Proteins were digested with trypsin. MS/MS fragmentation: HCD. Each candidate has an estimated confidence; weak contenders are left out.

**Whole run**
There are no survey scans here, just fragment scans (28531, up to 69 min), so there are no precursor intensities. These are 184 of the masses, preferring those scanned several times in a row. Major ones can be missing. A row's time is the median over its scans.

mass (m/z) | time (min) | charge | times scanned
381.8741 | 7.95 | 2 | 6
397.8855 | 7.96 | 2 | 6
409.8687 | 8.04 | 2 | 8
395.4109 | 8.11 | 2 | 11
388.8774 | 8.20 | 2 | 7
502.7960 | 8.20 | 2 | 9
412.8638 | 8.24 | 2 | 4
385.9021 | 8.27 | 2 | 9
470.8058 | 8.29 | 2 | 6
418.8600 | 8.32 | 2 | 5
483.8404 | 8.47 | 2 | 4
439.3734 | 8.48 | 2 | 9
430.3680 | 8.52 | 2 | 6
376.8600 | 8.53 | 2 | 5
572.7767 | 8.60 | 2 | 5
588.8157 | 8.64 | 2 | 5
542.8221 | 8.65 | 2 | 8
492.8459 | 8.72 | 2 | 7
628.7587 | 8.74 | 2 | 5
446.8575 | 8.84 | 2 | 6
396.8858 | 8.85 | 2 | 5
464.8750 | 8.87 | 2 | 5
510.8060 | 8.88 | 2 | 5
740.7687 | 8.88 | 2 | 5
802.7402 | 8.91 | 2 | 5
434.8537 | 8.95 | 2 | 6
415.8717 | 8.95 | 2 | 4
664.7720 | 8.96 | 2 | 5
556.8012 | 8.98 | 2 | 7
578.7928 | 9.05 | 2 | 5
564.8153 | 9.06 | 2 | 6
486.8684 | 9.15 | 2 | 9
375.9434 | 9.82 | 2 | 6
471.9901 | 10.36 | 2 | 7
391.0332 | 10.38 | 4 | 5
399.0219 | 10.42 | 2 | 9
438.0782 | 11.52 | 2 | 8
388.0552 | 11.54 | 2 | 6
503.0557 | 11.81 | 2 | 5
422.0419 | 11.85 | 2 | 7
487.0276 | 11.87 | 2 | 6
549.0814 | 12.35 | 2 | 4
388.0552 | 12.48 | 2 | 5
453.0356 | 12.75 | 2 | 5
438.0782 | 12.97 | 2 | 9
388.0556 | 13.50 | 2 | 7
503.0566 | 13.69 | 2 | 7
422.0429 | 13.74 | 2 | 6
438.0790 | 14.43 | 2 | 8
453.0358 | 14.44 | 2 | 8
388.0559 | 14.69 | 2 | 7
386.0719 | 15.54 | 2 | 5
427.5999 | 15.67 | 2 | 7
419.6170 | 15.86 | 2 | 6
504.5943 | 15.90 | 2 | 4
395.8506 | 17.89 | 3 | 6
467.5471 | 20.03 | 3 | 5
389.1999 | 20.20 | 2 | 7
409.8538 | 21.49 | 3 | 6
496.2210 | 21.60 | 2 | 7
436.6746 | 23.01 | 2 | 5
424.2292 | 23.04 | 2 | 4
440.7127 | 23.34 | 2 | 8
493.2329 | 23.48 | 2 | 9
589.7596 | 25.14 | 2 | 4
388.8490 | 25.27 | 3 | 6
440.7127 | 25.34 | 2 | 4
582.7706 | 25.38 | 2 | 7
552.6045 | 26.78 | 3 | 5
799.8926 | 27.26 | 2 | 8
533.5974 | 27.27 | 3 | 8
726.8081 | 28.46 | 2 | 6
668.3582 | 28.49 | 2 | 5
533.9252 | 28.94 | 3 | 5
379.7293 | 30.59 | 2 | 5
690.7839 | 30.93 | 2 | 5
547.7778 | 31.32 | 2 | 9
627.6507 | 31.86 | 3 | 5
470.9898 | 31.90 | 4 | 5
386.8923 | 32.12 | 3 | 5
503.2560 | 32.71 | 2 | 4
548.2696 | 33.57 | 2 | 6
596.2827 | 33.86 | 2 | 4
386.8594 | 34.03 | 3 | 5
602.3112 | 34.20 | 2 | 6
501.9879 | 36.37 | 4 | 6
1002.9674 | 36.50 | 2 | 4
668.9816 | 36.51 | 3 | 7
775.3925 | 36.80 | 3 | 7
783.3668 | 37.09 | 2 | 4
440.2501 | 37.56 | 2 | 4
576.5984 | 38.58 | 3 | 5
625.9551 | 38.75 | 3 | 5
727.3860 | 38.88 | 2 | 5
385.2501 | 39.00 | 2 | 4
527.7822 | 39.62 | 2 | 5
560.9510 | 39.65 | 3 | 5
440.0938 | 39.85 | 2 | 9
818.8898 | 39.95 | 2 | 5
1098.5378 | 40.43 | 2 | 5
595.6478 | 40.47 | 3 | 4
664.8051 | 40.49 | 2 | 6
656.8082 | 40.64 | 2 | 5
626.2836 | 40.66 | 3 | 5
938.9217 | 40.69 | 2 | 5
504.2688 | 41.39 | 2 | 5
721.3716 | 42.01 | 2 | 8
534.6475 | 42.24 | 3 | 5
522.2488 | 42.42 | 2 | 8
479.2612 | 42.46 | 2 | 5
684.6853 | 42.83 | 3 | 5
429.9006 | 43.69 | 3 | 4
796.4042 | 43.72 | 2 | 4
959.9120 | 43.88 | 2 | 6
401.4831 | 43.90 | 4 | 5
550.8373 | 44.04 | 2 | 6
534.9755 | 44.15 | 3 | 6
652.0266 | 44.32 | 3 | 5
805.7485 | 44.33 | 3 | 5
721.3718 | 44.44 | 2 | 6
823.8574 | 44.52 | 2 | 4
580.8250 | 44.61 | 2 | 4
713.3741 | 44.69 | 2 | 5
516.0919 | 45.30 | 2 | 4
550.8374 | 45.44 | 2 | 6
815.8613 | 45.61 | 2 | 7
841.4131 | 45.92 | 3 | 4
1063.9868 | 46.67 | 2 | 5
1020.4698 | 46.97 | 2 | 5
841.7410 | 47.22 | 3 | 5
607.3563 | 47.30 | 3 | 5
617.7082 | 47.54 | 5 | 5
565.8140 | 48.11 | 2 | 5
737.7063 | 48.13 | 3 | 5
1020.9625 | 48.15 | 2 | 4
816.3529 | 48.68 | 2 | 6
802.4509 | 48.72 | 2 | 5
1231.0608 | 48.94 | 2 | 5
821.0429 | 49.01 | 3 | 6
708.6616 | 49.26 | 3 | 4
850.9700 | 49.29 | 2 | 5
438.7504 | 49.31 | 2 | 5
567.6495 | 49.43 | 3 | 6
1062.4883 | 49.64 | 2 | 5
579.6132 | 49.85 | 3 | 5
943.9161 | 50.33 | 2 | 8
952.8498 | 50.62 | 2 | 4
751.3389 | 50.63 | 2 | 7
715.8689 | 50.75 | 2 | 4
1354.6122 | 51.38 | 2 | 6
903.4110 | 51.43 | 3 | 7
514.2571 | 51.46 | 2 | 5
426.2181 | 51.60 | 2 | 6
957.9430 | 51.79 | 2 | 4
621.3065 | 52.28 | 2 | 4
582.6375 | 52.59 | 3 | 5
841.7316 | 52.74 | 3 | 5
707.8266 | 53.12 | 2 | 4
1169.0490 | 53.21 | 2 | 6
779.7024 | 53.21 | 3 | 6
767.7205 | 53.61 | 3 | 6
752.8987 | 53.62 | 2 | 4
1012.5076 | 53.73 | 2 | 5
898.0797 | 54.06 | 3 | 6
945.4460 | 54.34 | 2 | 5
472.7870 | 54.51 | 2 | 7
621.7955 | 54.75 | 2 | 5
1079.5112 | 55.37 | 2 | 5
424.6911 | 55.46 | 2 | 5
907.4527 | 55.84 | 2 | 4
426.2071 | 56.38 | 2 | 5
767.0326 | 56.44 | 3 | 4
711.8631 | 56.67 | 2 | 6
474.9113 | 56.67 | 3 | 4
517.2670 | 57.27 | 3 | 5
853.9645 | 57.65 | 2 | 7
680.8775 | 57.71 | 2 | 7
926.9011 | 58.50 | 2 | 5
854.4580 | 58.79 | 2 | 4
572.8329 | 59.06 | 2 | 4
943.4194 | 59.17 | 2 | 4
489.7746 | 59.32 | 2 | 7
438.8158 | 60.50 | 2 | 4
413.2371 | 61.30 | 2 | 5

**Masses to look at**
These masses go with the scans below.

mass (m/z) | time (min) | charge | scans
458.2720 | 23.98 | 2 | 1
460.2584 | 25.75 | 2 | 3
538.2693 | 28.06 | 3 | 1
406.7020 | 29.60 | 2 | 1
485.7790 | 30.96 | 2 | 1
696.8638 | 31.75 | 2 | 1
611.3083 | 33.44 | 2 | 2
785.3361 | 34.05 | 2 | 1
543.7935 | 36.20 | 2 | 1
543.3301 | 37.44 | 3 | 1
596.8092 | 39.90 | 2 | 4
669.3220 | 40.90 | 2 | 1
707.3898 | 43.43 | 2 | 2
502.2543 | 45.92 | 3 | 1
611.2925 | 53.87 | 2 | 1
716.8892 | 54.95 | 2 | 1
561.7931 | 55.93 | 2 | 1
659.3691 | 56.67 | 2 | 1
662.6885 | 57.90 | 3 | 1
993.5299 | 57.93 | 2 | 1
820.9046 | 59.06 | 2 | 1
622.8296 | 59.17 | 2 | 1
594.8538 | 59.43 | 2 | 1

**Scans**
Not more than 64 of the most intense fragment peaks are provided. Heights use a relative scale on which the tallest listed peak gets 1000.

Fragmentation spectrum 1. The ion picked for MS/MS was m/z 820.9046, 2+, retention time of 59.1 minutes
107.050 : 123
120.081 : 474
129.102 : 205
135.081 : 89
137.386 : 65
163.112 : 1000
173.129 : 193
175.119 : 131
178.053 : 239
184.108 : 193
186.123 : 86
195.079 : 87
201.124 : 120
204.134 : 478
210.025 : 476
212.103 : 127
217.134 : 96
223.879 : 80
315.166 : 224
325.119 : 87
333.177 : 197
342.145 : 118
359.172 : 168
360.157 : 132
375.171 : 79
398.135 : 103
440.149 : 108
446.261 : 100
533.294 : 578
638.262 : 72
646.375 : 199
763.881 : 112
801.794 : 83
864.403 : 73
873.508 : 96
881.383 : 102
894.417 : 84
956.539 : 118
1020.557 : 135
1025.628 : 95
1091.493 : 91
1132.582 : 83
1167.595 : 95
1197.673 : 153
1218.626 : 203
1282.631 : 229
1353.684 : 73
Shortlist: {"NPFDFM[Oxidation]NLISLEGK": "confident, 99%"}
Marked peaks: 120.081 is imm(F); 129.102 is y1-H2O; 173.129 is internal IS-CO; 184.108 is a2; 186.123 is y2-H2O; 195.079 is b2-NH3; 201.124 is internal IS; 204.134 is y2; 212.103 is b2; 315.166 is y3-H2O; 333.177 is y3; 342.145 is b3-NH3; 359.172 is b3; 360.157 is internal PFD; 375.171 is internal M[Oxidation]NL; 446.261 is y4; 533.294 is y5; 646.375 is y6; 763.881 is y13++; 873.508 is y8; 956.539 is y9-CH4SO; 1091.493 is b9-NH3; 1167.595 is y10; 1282.631 is y11

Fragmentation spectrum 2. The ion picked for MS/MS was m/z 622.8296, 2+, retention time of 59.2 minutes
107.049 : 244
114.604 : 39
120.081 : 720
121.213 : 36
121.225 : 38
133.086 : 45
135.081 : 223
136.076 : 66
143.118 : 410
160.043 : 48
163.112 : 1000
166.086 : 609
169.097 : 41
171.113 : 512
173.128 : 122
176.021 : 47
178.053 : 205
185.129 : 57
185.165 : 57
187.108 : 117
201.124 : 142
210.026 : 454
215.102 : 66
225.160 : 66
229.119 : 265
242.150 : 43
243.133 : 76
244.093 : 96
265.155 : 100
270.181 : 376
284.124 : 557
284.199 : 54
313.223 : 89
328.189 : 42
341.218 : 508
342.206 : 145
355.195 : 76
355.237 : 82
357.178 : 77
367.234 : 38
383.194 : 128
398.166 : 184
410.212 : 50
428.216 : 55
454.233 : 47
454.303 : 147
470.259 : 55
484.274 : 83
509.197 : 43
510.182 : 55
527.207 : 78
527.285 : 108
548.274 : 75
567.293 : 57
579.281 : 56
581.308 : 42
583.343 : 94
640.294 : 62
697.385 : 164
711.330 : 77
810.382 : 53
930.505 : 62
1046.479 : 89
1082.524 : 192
Shortlist: {"AVVAIENPADVF": "confident, 99%"}
Marked peaks: 120.081 is imm(F); 143.118 is a2; 166.086 is y1; 171.113 is b2; 265.155 is y2; 270.181 is b3; 284.124 is internal PAD; 284.199 is internal VAI; 313.223 is a4; 341.218 is b4; 357.178 is internal IEN; 383.194 is internal PADV; 398.166 is internal NPAD; 428.216 is internal AIEN; 454.233 is internal IENP; 454.303 is b5; 548.274 is y5; 583.343 is b6; 697.385 is b7

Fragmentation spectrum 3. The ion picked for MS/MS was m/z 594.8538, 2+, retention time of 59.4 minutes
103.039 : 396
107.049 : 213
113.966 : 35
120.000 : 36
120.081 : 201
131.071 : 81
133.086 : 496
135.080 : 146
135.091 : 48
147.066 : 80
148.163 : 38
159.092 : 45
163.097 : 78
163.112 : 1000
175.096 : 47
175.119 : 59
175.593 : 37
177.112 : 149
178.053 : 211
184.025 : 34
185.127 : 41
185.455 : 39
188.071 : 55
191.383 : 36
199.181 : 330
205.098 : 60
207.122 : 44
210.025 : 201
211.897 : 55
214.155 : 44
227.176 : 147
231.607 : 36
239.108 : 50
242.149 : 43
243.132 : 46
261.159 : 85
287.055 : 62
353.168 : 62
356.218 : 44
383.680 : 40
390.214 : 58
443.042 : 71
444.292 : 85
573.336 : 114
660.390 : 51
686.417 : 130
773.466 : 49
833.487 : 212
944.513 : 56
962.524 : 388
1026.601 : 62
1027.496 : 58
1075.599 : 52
Shortlist: {"ILEFLELVGR": "confident, 99%"}
Marked peaks: 120.081 is imm(F); 175.119 is y1; 199.181 is a2; 227.176 is b2; 356.218 is b3; 444.292 is y4; 573.336 is y5; 686.417 is y6; 833.487 is y7; 944.513 is y8-H2O; 962.524 is y8; 1075.599 is y9

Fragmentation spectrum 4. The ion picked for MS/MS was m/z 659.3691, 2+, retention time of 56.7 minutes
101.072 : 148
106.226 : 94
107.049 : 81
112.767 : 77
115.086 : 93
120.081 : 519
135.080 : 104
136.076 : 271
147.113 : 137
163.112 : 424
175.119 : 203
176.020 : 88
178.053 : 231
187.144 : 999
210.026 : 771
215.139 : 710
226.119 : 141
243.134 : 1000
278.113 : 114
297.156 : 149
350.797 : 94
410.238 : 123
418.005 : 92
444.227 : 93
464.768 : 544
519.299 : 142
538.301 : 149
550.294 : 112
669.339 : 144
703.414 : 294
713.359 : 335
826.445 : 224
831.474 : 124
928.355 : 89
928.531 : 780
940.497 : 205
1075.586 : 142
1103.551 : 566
Shortlist: {"LEFPQAIQMLK": "leaning, 80%", "other": "doubtful, 20%"}
Marked peaks: 101.072 is imm(Q); 120.081 is imm(F); 147.113 is y1; 215.139 is a2; 226.119 is internal PQ; 243.134 is b2; 297.156 is internal PQA; 410.238 is internal PQAI; 444.227 is internal FPQA; 464.768 is y8++; 519.299 is y4; 538.301 is y9++; 669.339 is internal PQAIQM; 703.414 is y6; 831.474 is y7; 928.531 is y8; 1075.586 is y9
Likely interfering peptide: TIYNLYIFDR, 2+, precursor 659.35. Ions: 175.119 is y1; 550.294 is y4; 713.359 is y5; 826.445 is y6; 1103.551 is y8

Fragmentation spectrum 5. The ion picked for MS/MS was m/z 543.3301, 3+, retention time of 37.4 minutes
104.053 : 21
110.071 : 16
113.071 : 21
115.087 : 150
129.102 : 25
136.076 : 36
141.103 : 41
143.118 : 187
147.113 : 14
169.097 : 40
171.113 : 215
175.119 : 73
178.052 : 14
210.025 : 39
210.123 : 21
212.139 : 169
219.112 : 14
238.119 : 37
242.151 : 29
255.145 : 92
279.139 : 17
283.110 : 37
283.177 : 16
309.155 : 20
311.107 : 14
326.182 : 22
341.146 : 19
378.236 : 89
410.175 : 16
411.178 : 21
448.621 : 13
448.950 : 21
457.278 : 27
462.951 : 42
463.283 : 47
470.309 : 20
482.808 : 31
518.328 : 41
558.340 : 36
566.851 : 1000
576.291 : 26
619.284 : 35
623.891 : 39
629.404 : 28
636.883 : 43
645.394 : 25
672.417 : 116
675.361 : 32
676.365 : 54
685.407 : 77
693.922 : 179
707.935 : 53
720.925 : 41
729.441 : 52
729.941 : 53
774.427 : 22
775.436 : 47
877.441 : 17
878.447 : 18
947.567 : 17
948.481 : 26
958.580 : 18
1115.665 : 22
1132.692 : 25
Shortlist: {"AVAPR[Deamidated]PAAGPLRPVVR": "fairly confident, 90%"}
Marked peaks: 141.103 is internal AP-CO; 143.118 is a2; 169.097 is internal AP; 171.113 is b2; 175.119 is y1; 242.151 is b3; 255.145 is internal PR[Deamidated]; 326.182 is internal APR[Deamidated]; 462.951 is y13+++; 463.283 is y13+++ isotope; 470.309 is y4; 482.808 is y9++; 518.328 is y10++; 558.340 is y11-NH3++; 566.851 is y11++; 636.883 is y12-NH3++; 645.394 is y12++; 685.407 is y13-NH3++; 693.922 is y13++; 720.925 is y14-NH3++; 729.441 is y14++; 729.941 is y14++ isotope; 774.427 is b9-H2O; 1115.665 is y11-NH3; 1132.692 is y11

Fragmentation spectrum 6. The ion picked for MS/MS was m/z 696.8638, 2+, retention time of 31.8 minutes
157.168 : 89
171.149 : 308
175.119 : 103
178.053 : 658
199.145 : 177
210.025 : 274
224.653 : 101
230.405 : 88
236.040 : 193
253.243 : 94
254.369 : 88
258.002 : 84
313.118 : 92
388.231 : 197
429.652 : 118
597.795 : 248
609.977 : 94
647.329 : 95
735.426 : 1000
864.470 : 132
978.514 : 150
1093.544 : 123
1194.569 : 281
Shortlist: {"VVTDNEPHLAAAR": "confident, 99%"}
Marked peaks: 171.149 is a2; 175.119 is y1; 199.145 is b2; 388.231 is y4; 597.795 is y11++; 647.329 is y12++; 735.426 is y7; 864.470 is y8; 978.514 is y9; 1093.544 is y10

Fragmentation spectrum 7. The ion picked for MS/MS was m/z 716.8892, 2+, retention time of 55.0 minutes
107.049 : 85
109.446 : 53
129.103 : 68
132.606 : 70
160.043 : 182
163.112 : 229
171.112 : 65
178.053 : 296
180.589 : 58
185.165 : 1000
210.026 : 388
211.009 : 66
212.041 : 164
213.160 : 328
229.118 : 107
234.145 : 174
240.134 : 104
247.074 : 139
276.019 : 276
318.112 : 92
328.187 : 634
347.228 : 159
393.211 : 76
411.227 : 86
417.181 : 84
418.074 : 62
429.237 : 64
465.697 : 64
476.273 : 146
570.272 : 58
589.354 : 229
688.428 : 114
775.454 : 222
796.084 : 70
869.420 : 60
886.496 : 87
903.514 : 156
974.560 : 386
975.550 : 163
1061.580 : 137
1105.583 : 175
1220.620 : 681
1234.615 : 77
Shortlist: {"VIDMAQSVLELSK": "confident, 99%"}
Marked peaks: 129.103 is y1-H2O; 185.165 is a2; 213.160 is b2; 229.118 is internal ID; 234.145 is y2; 247.074 is internal DM; 318.112 is internal DMA; 328.187 is b3; 347.228 is y3; 429.237 is internal SVLE; 476.273 is y4; 589.354 is y5; 688.428 is y6; 775.454 is y7; 886.496 is y8-NH3; 903.514 is y8; 974.560 is y9; 1105.583 is y10; 1220.620 is y11

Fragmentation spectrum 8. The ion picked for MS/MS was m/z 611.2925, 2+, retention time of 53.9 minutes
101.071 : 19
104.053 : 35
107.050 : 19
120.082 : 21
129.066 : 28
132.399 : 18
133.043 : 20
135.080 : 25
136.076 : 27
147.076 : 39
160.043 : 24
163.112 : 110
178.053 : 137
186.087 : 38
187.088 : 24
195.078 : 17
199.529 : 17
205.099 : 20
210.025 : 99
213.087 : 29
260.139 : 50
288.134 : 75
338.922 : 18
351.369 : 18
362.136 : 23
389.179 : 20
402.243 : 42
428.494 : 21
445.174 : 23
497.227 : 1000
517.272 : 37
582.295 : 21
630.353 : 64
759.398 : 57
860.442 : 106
Shortlist: {"[Acetyl]-STMTELDNLR": "confident, 99%"}
Marked peaks: 104.053 is imm(M); 213.087 is b2-H2O; 362.136 is b3; 402.243 is y3; 445.174 is b4-H2O; 517.272 is y4; 630.353 is y5; 759.398 is y6; 860.442 is y7

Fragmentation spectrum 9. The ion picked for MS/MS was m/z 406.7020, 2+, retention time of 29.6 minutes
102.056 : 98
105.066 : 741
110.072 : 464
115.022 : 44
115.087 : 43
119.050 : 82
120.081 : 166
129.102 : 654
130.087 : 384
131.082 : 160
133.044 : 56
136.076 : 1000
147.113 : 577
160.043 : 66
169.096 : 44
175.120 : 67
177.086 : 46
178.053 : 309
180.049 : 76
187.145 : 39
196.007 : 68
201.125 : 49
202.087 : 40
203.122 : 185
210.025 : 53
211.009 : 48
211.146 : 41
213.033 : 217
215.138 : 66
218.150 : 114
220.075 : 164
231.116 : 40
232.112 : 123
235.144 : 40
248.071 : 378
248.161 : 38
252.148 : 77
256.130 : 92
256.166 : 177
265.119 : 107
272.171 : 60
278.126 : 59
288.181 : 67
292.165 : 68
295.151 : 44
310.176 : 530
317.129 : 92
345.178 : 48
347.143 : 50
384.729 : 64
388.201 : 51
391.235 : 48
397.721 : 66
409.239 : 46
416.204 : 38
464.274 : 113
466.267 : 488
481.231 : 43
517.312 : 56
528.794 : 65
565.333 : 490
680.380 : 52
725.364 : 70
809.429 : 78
Shortlist: {"SC[Carbamidomethyl]VGVYK": "confident, 99%"}
Marked peaks: 129.102 is y1-H2O; 130.087 is y1-NH3; 133.044 is imm(C(cam)); 136.076 is imm(Y); 147.113 is y1; 220.075 is a2; 248.071 is b2; 256.166 is internal VGV; 292.165 is y2-H2O; 310.176 is y2; 317.129 is internal C[Carbamidomethyl]VG; 347.143 is b3; 391.235 is y3-H2O; 409.239 is y3; 466.267 is y4; 565.333 is y5; 725.364 is y6

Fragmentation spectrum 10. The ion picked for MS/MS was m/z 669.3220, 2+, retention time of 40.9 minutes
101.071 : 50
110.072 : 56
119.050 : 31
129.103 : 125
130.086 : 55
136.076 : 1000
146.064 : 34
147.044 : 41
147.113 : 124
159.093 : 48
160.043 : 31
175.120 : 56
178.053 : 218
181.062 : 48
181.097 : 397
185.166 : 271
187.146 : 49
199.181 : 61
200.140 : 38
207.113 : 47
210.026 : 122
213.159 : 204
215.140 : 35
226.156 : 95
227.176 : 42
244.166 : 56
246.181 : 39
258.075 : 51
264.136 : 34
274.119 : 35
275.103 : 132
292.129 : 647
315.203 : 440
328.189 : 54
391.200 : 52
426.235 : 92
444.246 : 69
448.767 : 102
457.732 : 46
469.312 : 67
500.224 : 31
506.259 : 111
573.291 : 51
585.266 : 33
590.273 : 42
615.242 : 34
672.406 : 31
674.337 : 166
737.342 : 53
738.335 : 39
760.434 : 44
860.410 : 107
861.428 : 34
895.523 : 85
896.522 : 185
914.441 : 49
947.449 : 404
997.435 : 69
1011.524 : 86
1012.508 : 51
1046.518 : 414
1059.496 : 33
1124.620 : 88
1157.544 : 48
Shortlist: {"YQVSWTEEPAK": "confident, 99%"}
Marked peaks: 101.071 is imm(Q); 129.103 is y1-H2O; 130.086 is y1-NH3; 136.076 is imm(Y); 147.113 is y1; 159.093 is imm(W); 200.140 is y2-H2O; 264.136 is a2; 274.119 is b2-H2O; 275.103 is b2-NH3; 292.129 is b2; 315.203 is y3; 391.200 is b3; 426.235 is y4-H2O; 444.246 is y4; 573.291 is y5; 674.337 is y6; 860.410 is y7; 947.449 is y8; 1046.518 is y9; 1157.544 is y10-NH3

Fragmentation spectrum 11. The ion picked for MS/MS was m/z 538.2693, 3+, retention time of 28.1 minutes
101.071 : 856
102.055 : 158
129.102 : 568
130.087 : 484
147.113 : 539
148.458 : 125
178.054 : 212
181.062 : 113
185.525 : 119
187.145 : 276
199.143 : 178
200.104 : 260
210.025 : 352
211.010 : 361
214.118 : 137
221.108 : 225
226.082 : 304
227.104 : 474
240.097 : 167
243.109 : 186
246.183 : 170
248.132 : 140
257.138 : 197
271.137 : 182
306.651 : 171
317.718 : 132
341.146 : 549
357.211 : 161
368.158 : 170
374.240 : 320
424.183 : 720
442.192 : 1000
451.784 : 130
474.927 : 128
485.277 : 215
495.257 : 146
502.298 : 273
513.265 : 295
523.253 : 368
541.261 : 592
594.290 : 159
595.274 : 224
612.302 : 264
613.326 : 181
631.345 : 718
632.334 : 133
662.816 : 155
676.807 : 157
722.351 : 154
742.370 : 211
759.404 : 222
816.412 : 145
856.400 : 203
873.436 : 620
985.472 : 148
Shortlist: {"PENTVAQNQEQQVK": "confident, 99%"}
Marked peaks: 101.071 is imm(Q); 102.055 is imm(E); 129.102 is y1-H2O; 130.087 is y1-NH3; 147.113 is y1; 200.104 is internal AQ; 227.104 is b2; 243.109 is internal QN; 246.183 is y2; 341.146 is b3; 357.211 is y3-NH3; 374.240 is y3; 424.183 is b4-H2O; 442.192 is b4; 485.277 is y4-NH3; 502.298 is y4; 513.265 is a5; 523.253 is b5-H2O; 541.261 is b5; 594.290 is b6-H2O; 595.274 is b6-NH3; 612.302 is b6; 613.326 is y5-H2O; 631.345 is y5; 722.351 is b7-H2O; 742.370 is y6-NH3; 759.404 is y6; 856.400 is y7-NH3; 873.436 is y7

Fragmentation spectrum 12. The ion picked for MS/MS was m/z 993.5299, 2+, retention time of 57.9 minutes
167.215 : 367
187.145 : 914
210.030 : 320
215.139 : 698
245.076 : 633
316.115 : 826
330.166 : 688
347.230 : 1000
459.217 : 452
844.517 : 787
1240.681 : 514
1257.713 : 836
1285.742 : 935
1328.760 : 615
Shortlist: {"TLDEAQAGDQLGALVR[Deamidated]SIK": "tentative, 40%", "other": "tentative, 60%"}
Marked peaks: 187.145 is a2; 215.139 is b2; 245.076 is internal DE; 316.115 is internal DEA; 330.166 is b3; 347.230 is y3; 459.217 is b4; 844.517 is y8; 1240.681 is y12-NH3; 1257.713 is y12; 1328.760 is y13

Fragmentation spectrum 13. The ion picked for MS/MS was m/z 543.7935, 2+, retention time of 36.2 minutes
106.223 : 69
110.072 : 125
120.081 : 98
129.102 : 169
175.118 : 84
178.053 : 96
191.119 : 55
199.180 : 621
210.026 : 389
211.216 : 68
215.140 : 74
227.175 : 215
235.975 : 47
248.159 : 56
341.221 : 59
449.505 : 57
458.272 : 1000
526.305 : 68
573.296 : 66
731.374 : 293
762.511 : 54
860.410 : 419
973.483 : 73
Shortlist: {"LLESADPSVR": "confident, 99%"}
Marked peaks: 175.118 is y1; 199.180 is a2; 227.175 is b2; 458.272 is y4; 573.296 is y5; 731.374 is y7; 860.410 is y8; 973.483 is y9

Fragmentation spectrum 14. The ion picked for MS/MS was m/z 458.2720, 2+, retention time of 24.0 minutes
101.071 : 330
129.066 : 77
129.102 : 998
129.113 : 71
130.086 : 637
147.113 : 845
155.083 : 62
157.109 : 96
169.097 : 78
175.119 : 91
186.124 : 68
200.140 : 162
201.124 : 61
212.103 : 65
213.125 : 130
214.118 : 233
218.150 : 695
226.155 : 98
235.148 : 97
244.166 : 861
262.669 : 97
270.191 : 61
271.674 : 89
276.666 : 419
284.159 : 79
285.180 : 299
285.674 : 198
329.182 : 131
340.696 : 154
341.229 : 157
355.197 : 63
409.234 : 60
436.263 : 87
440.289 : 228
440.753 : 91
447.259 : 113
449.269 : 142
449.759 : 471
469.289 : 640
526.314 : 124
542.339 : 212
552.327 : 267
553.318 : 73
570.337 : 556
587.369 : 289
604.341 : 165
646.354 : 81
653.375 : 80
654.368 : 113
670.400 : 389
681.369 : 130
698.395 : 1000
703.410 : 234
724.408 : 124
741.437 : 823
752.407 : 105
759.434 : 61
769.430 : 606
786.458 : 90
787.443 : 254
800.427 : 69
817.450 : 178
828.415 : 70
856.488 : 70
Shortlist: {"RLAQTQAK": "confident, 99%"}
Marked peaks: 101.071 is imm(Q); 129.102 is y1-H2O; 129.113 is a1; 130.086 is y1-NH3; 147.113 is y1; 200.140 is y2-H2O; 201.124 is y2-NH3; 218.150 is y2; 235.148 is b4++; 270.191 is b2; 276.666 is b5-H2O++; 285.674 is b5++; 329.182 is y3-NH3; 340.696 is b6-H2O++; 341.229 is b3; 447.259 is y4; 449.269 is p-H2O++; 449.759 is p-NH3++; 469.289 is b4; 542.339 is a5; 552.327 is b5-H2O; 570.337 is b5; 646.354 is y6; 670.400 is a6; 681.369 is b6-NH3; 698.395 is b6; 741.437 is a7; 752.407 is b7-NH3; 759.434 is y7; 769.430 is b7

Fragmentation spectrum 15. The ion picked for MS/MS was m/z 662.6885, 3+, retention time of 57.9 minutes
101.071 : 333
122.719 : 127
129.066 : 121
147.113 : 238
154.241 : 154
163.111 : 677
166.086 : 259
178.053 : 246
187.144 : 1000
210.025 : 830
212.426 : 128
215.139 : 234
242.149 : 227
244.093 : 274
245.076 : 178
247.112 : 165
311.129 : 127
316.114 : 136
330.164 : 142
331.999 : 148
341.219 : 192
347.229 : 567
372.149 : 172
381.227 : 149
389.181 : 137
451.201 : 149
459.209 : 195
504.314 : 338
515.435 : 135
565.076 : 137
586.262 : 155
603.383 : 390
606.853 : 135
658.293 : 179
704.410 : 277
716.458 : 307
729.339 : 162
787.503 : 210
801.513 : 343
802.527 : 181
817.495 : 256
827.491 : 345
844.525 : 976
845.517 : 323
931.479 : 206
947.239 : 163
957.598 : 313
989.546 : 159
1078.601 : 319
Shortlist: {"TLDEAQAGDQLGALVR[Deamidated]SIK": "fairly confident, 90%"}
Marked peaks: 101.071 is imm(Q); 129.066 is internal AG; 147.113 is y1; 187.144 is a2; 215.139 is b2; 242.149 is internal QL; 244.093 is internal DQ; 245.076 is internal DE; 316.114 is internal DEA; 330.164 is b3; 341.219 is internal GALV; 347.229 is y3; 372.149 is internal QAGD; 459.209 is b4; 504.314 is y4; 603.383 is y5; 658.293 is b6; 716.458 is y6; 729.339 is b7; 787.503 is y7; 827.491 is y8-NH3; 844.525 is y8; 957.598 is y9

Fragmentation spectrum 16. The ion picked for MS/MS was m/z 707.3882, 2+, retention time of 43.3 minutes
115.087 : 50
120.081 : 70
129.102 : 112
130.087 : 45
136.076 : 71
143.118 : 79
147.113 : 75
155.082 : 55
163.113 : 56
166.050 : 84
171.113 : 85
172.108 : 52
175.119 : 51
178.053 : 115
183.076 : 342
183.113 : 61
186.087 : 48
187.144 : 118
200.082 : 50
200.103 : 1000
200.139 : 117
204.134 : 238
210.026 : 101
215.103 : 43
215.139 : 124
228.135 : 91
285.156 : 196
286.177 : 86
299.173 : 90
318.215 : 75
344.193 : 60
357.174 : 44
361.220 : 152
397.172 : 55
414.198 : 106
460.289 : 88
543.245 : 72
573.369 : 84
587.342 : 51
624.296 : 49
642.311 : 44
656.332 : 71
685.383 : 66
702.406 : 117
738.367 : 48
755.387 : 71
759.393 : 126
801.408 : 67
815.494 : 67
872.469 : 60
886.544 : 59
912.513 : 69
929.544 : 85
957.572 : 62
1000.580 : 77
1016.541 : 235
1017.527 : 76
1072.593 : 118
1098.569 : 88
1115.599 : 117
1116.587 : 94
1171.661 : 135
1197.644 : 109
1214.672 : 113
Shortlist: {"AQVDANLELVR[Deamidated]GK": "fairly confident, 90%"}
Marked peaks: 129.102 is y1-H2O; 130.087 is y1-NH3; 147.113 is y1; 172.108 is a2; 183.076 is b2-NH3; 186.087 is internal AN; 200.103 is b2; 200.139 is internal QV-CO; 204.134 is y2; 215.103 is internal VD; 228.135 is internal QV; 299.173 is b3; 344.193 is y3-NH3; 357.174 is internal NLE; 361.220 is y3; 397.172 is b4-NH3; 414.198 is b4; 460.289 is y4; 573.369 is y5; 685.383 is y6-NH3; 702.406 is y6; 815.494 is y7; 912.513 is y8-NH3; 929.544 is y8; 1000.580 is y9; 1098.569 is y10-NH3; 1115.599 is y10; 1197.644 is y11-NH3; 1214.672 is y11

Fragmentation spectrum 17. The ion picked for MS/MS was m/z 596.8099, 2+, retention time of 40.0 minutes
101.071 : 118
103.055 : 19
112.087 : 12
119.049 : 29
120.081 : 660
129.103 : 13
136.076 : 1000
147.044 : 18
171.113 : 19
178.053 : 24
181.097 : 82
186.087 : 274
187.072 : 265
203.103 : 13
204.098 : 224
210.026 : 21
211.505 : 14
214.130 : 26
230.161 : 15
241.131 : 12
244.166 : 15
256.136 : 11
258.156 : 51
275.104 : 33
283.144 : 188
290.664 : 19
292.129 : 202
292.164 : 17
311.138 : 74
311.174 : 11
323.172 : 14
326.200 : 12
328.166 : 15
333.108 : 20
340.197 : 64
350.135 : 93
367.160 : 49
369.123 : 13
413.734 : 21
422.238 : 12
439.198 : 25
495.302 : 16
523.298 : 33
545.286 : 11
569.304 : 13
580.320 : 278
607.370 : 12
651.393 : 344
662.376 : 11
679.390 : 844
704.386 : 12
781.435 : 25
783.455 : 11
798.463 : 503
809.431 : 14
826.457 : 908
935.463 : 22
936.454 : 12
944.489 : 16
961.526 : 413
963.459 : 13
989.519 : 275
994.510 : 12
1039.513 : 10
Shortlist: {"RTPPAGVFYQG": "confident, 99%"}
Marked peaks: 101.071 is imm(Q); 112.087 is imm(R-NH3); 120.081 is imm(F); 136.076 is imm(Y); 186.087 is y2-H2O; 187.072 is y2-NH3; 204.098 is y2; 230.161 is a2; 241.131 is b2-NH3; 258.156 is b2; 283.144 is internal FY-CO; 290.664 is b6++; 292.129 is internal YQ; 311.138 is internal FY; 323.172 is internal PPAG; 340.197 is b7++; 350.135 is y3-NH3; 367.160 is y3; 413.734 is b8++; 422.238 is internal PPAGV; 439.198 is internal FYQ; 495.302 is a5; 523.298 is b5; 569.304 is internal PPAGVF; 580.320 is b6; 651.393 is a7; 679.390 is b7; 798.463 is a8; 809.431 is b8-NH3; 826.457 is b8; 935.463 is y9; 961.526 is a9; 989.519 is b9

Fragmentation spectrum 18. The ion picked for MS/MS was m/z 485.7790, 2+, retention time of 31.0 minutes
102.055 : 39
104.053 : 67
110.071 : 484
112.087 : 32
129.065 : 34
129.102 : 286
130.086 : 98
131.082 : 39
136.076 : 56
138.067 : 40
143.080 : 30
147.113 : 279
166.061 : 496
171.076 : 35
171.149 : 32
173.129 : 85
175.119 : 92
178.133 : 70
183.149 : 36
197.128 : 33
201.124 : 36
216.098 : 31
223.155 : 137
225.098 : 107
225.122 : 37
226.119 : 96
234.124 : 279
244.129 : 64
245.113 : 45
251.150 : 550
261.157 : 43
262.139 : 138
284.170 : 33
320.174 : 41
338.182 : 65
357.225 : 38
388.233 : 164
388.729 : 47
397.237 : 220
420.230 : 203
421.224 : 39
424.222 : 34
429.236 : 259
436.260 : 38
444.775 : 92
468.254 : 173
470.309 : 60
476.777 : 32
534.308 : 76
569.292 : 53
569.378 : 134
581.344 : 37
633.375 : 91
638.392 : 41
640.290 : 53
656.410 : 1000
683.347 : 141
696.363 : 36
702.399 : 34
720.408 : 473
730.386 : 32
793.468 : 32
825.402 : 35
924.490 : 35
Shortlist: {"IHSVLVM[Oxidation]R": "confident, 99%"}
Marked peaks: 104.053 is imm(M); 110.071 is imm(H); 112.087 is imm(R-NH3); 175.119 is y1; 223.155 is a2; 251.150 is b2; 320.174 is b3-H2O; 338.182 is b3; 357.225 is y3-CH4SO; 397.237 is y7-CH4SO++; 420.230 is y7-H2O++; 421.224 is y3; 429.236 is y7++; 470.309 is y4-CH4SO; 476.777 is p-H2O++; 534.308 is y4; 569.378 is y5-CH4SO; 633.375 is y5; 656.410 is y6-CH4SO; 702.399 is y6-H2O; 720.408 is y6; 793.468 is y7-CH4SO

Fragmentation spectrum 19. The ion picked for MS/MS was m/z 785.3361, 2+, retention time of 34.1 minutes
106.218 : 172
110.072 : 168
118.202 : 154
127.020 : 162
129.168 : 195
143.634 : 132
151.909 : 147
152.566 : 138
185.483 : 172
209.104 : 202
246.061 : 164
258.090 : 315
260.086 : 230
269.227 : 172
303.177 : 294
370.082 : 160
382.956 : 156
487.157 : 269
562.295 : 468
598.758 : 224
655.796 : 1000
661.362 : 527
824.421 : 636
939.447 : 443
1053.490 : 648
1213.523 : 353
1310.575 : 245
Shortlist: {"SGDPC[Carbamidomethyl]NDYVNTATR": "confident, 99%"}
Marked peaks: 258.090 is internal PC[Carbamidomethyl]; 260.086 is b3; 487.157 is internal DPC[Carbamidomethyl]N; 562.295 is y5; 598.758 is y10-NH3++; 655.796 is y11++; 661.362 is y6; 824.421 is y7; 939.447 is y8; 1053.490 is y9; 1213.523 is y10; 1310.575 is y11

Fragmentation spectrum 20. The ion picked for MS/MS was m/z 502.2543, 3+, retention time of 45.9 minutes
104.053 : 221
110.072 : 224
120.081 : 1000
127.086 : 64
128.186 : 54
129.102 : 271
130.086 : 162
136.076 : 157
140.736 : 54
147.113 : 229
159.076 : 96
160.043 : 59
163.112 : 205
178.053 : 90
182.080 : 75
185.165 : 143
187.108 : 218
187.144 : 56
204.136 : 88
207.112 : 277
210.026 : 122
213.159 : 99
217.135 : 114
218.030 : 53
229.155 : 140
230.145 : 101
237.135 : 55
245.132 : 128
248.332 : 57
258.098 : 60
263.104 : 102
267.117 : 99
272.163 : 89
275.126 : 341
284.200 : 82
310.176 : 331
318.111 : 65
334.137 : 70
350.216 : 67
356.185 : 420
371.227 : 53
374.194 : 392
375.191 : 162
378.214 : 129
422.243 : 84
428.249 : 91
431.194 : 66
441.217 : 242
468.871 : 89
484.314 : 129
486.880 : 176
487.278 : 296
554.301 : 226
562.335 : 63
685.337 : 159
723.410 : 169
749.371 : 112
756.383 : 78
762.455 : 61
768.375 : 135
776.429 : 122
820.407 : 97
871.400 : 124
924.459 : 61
Shortlist: {"HHVLFDAMIMYK": "confident, 99%"}
Marked peaks: 104.053 is imm(M); 110.072 is imm(H); 120.081 is imm(F); 129.102 is y1-H2O; 130.086 is y1-NH3; 136.076 is imm(Y); 147.113 is y1; 185.165 is internal VL-CO; 213.159 is internal VL; 217.135 is internal MI-CO; 237.135 is internal HV; 245.132 is internal MI; 263.104 is internal FD; 275.126 is b2; 310.176 is y2; 318.111 is internal DAM; 334.137 is internal FDA; 350.216 is internal HVL; 356.185 is b3-H2O; 374.194 is b3; 375.191 is b6++; 431.194 is internal DAMI; 441.217 is y3; 487.278 is b4; 554.301 is y4; 685.337 is y5; 749.371 is b6; 756.383 is y6; 820.407 is b7; 871.400 is y7

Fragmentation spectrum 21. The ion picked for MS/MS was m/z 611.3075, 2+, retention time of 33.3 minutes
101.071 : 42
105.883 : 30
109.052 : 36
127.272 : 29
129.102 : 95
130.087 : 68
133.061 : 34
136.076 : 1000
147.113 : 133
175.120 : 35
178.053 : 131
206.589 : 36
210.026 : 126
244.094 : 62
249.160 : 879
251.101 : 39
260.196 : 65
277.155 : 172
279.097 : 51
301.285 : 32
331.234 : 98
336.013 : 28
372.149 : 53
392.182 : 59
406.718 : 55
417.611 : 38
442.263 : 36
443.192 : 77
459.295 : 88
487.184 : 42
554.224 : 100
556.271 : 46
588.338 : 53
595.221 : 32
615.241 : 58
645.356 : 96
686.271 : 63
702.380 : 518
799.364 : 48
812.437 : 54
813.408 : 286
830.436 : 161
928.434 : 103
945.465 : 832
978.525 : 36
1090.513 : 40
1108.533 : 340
Shortlist: {"IYDQGGEQALK": "confident, 99%"}
Marked peaks: 101.071 is imm(Q); 129.102 is y1-H2O; 130.087 is y1-NH3; 136.076 is imm(Y); 147.113 is y1; 244.094 is internal DQ; 249.160 is a2; 251.101 is internal YD-CO; 260.196 is y2; 277.155 is b2; 279.097 is internal YD; 331.234 is y3; 372.149 is internal QGGE; 392.182 is b3; 406.718 is y8-H2O++; 442.263 is y4-NH3; 459.295 is y4; 588.338 is y5; 645.356 is y6; 702.380 is y7; 812.437 is y8-H2O; 813.408 is y8-NH3; 830.436 is y8; 928.434 is y9-NH3; 945.465 is y9; 1090.513 is y10-H2O; 1108.533 is y10

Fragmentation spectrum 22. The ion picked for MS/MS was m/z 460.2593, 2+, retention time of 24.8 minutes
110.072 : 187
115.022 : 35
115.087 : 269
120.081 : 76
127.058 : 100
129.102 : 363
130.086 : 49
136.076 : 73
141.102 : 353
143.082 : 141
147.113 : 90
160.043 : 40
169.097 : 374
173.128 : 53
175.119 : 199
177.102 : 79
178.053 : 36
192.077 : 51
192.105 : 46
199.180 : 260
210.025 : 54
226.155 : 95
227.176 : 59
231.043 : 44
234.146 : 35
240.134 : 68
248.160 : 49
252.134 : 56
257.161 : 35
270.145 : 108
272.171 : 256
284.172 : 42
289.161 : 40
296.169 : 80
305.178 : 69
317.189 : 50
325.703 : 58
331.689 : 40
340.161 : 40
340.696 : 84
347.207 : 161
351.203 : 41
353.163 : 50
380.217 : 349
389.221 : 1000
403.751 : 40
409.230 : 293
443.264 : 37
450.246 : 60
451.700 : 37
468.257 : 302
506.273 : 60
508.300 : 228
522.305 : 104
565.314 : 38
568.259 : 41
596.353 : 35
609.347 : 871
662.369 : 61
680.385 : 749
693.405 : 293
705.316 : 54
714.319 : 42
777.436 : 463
Shortlist: {"AAPATVHPR": "confident, 99%"}
Marked peaks: 110.072 is imm(H); 115.087 is a2; 141.102 is internal AP-CO; 143.082 is b2; 169.097 is internal AP; 175.119 is y1; 240.134 is b3; 252.134 is internal PAT-H2O; 270.145 is internal PAT; 272.171 is y2; 296.169 is y5-H2O++; 305.178 is y5++; 331.689 is y6-H2O++; 340.696 is y6++; 380.217 is y7-H2O++; 389.221 is y7++; 409.230 is y3; 506.273 is internal PATVH; 508.300 is y4; 609.347 is y5; 662.369 is y6-H2O; 680.385 is y6; 777.436 is y7

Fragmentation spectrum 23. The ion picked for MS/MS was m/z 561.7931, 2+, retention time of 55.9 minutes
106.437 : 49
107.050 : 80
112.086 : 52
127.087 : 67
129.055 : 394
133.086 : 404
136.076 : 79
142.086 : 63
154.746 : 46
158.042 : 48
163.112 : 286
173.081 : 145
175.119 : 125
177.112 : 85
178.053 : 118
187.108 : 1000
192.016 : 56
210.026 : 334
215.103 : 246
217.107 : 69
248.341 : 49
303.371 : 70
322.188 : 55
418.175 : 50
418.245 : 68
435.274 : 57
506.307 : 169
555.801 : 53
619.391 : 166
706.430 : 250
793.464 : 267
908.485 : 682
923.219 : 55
Shortlist: {"DVDSSLALFR": "confident, 99%"}
Marked peaks: 112.086 is imm(R-NH3); 175.119 is y1; 187.108 is a2; 215.103 is b2; 322.188 is y2; 418.245 is y3-NH3; 435.274 is y3; 506.307 is y4; 619.391 is y5; 706.430 is y6; 793.464 is y7; 908.485 is y8

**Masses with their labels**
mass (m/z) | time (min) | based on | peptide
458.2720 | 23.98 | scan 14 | RLAQTQAK
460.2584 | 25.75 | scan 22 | AAPATVHPR
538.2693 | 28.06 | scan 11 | PENTVAQNQEQQVK
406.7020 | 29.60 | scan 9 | SC[Carbamidomethyl]VGVYK
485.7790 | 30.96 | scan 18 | IHSVLVM[Oxidation]R
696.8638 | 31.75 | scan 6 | VVTDNEPHLAAAR
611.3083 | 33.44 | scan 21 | IYDQGGEQALK
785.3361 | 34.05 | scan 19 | SGDPC[Carbamidomethyl]NDYVNTATR
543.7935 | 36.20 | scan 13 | LLESADPSVR
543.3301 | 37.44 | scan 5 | AVAPR[Deamidated]PAAGPLRPVVR
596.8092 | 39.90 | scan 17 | RTPPAGVFYQG
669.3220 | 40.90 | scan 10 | YQVSWTEEPAK
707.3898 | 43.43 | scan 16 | AQVDANLELVR[Deamidated]GK
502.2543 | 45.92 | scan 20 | HHVLFDAMIMYK
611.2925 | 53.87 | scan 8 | [Acetyl]-STMTELDNLR
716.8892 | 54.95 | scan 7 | VIDMAQSVLELSK
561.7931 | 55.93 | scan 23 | DVDSSLALFR
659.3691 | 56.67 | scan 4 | LEFPQAIQMLK (uncertain)
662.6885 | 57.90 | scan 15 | TLDEAQAGDQLGALVR[Deamidated]SIK
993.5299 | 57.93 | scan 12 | TLDEAQAGDQLGALVR[Deamidated]SIK (only a guess)
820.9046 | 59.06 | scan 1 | NPFDFM[Oxidation]NLISLEGK
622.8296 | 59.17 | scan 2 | AVVAIENPADVF
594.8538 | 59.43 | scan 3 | ILEFLELVGR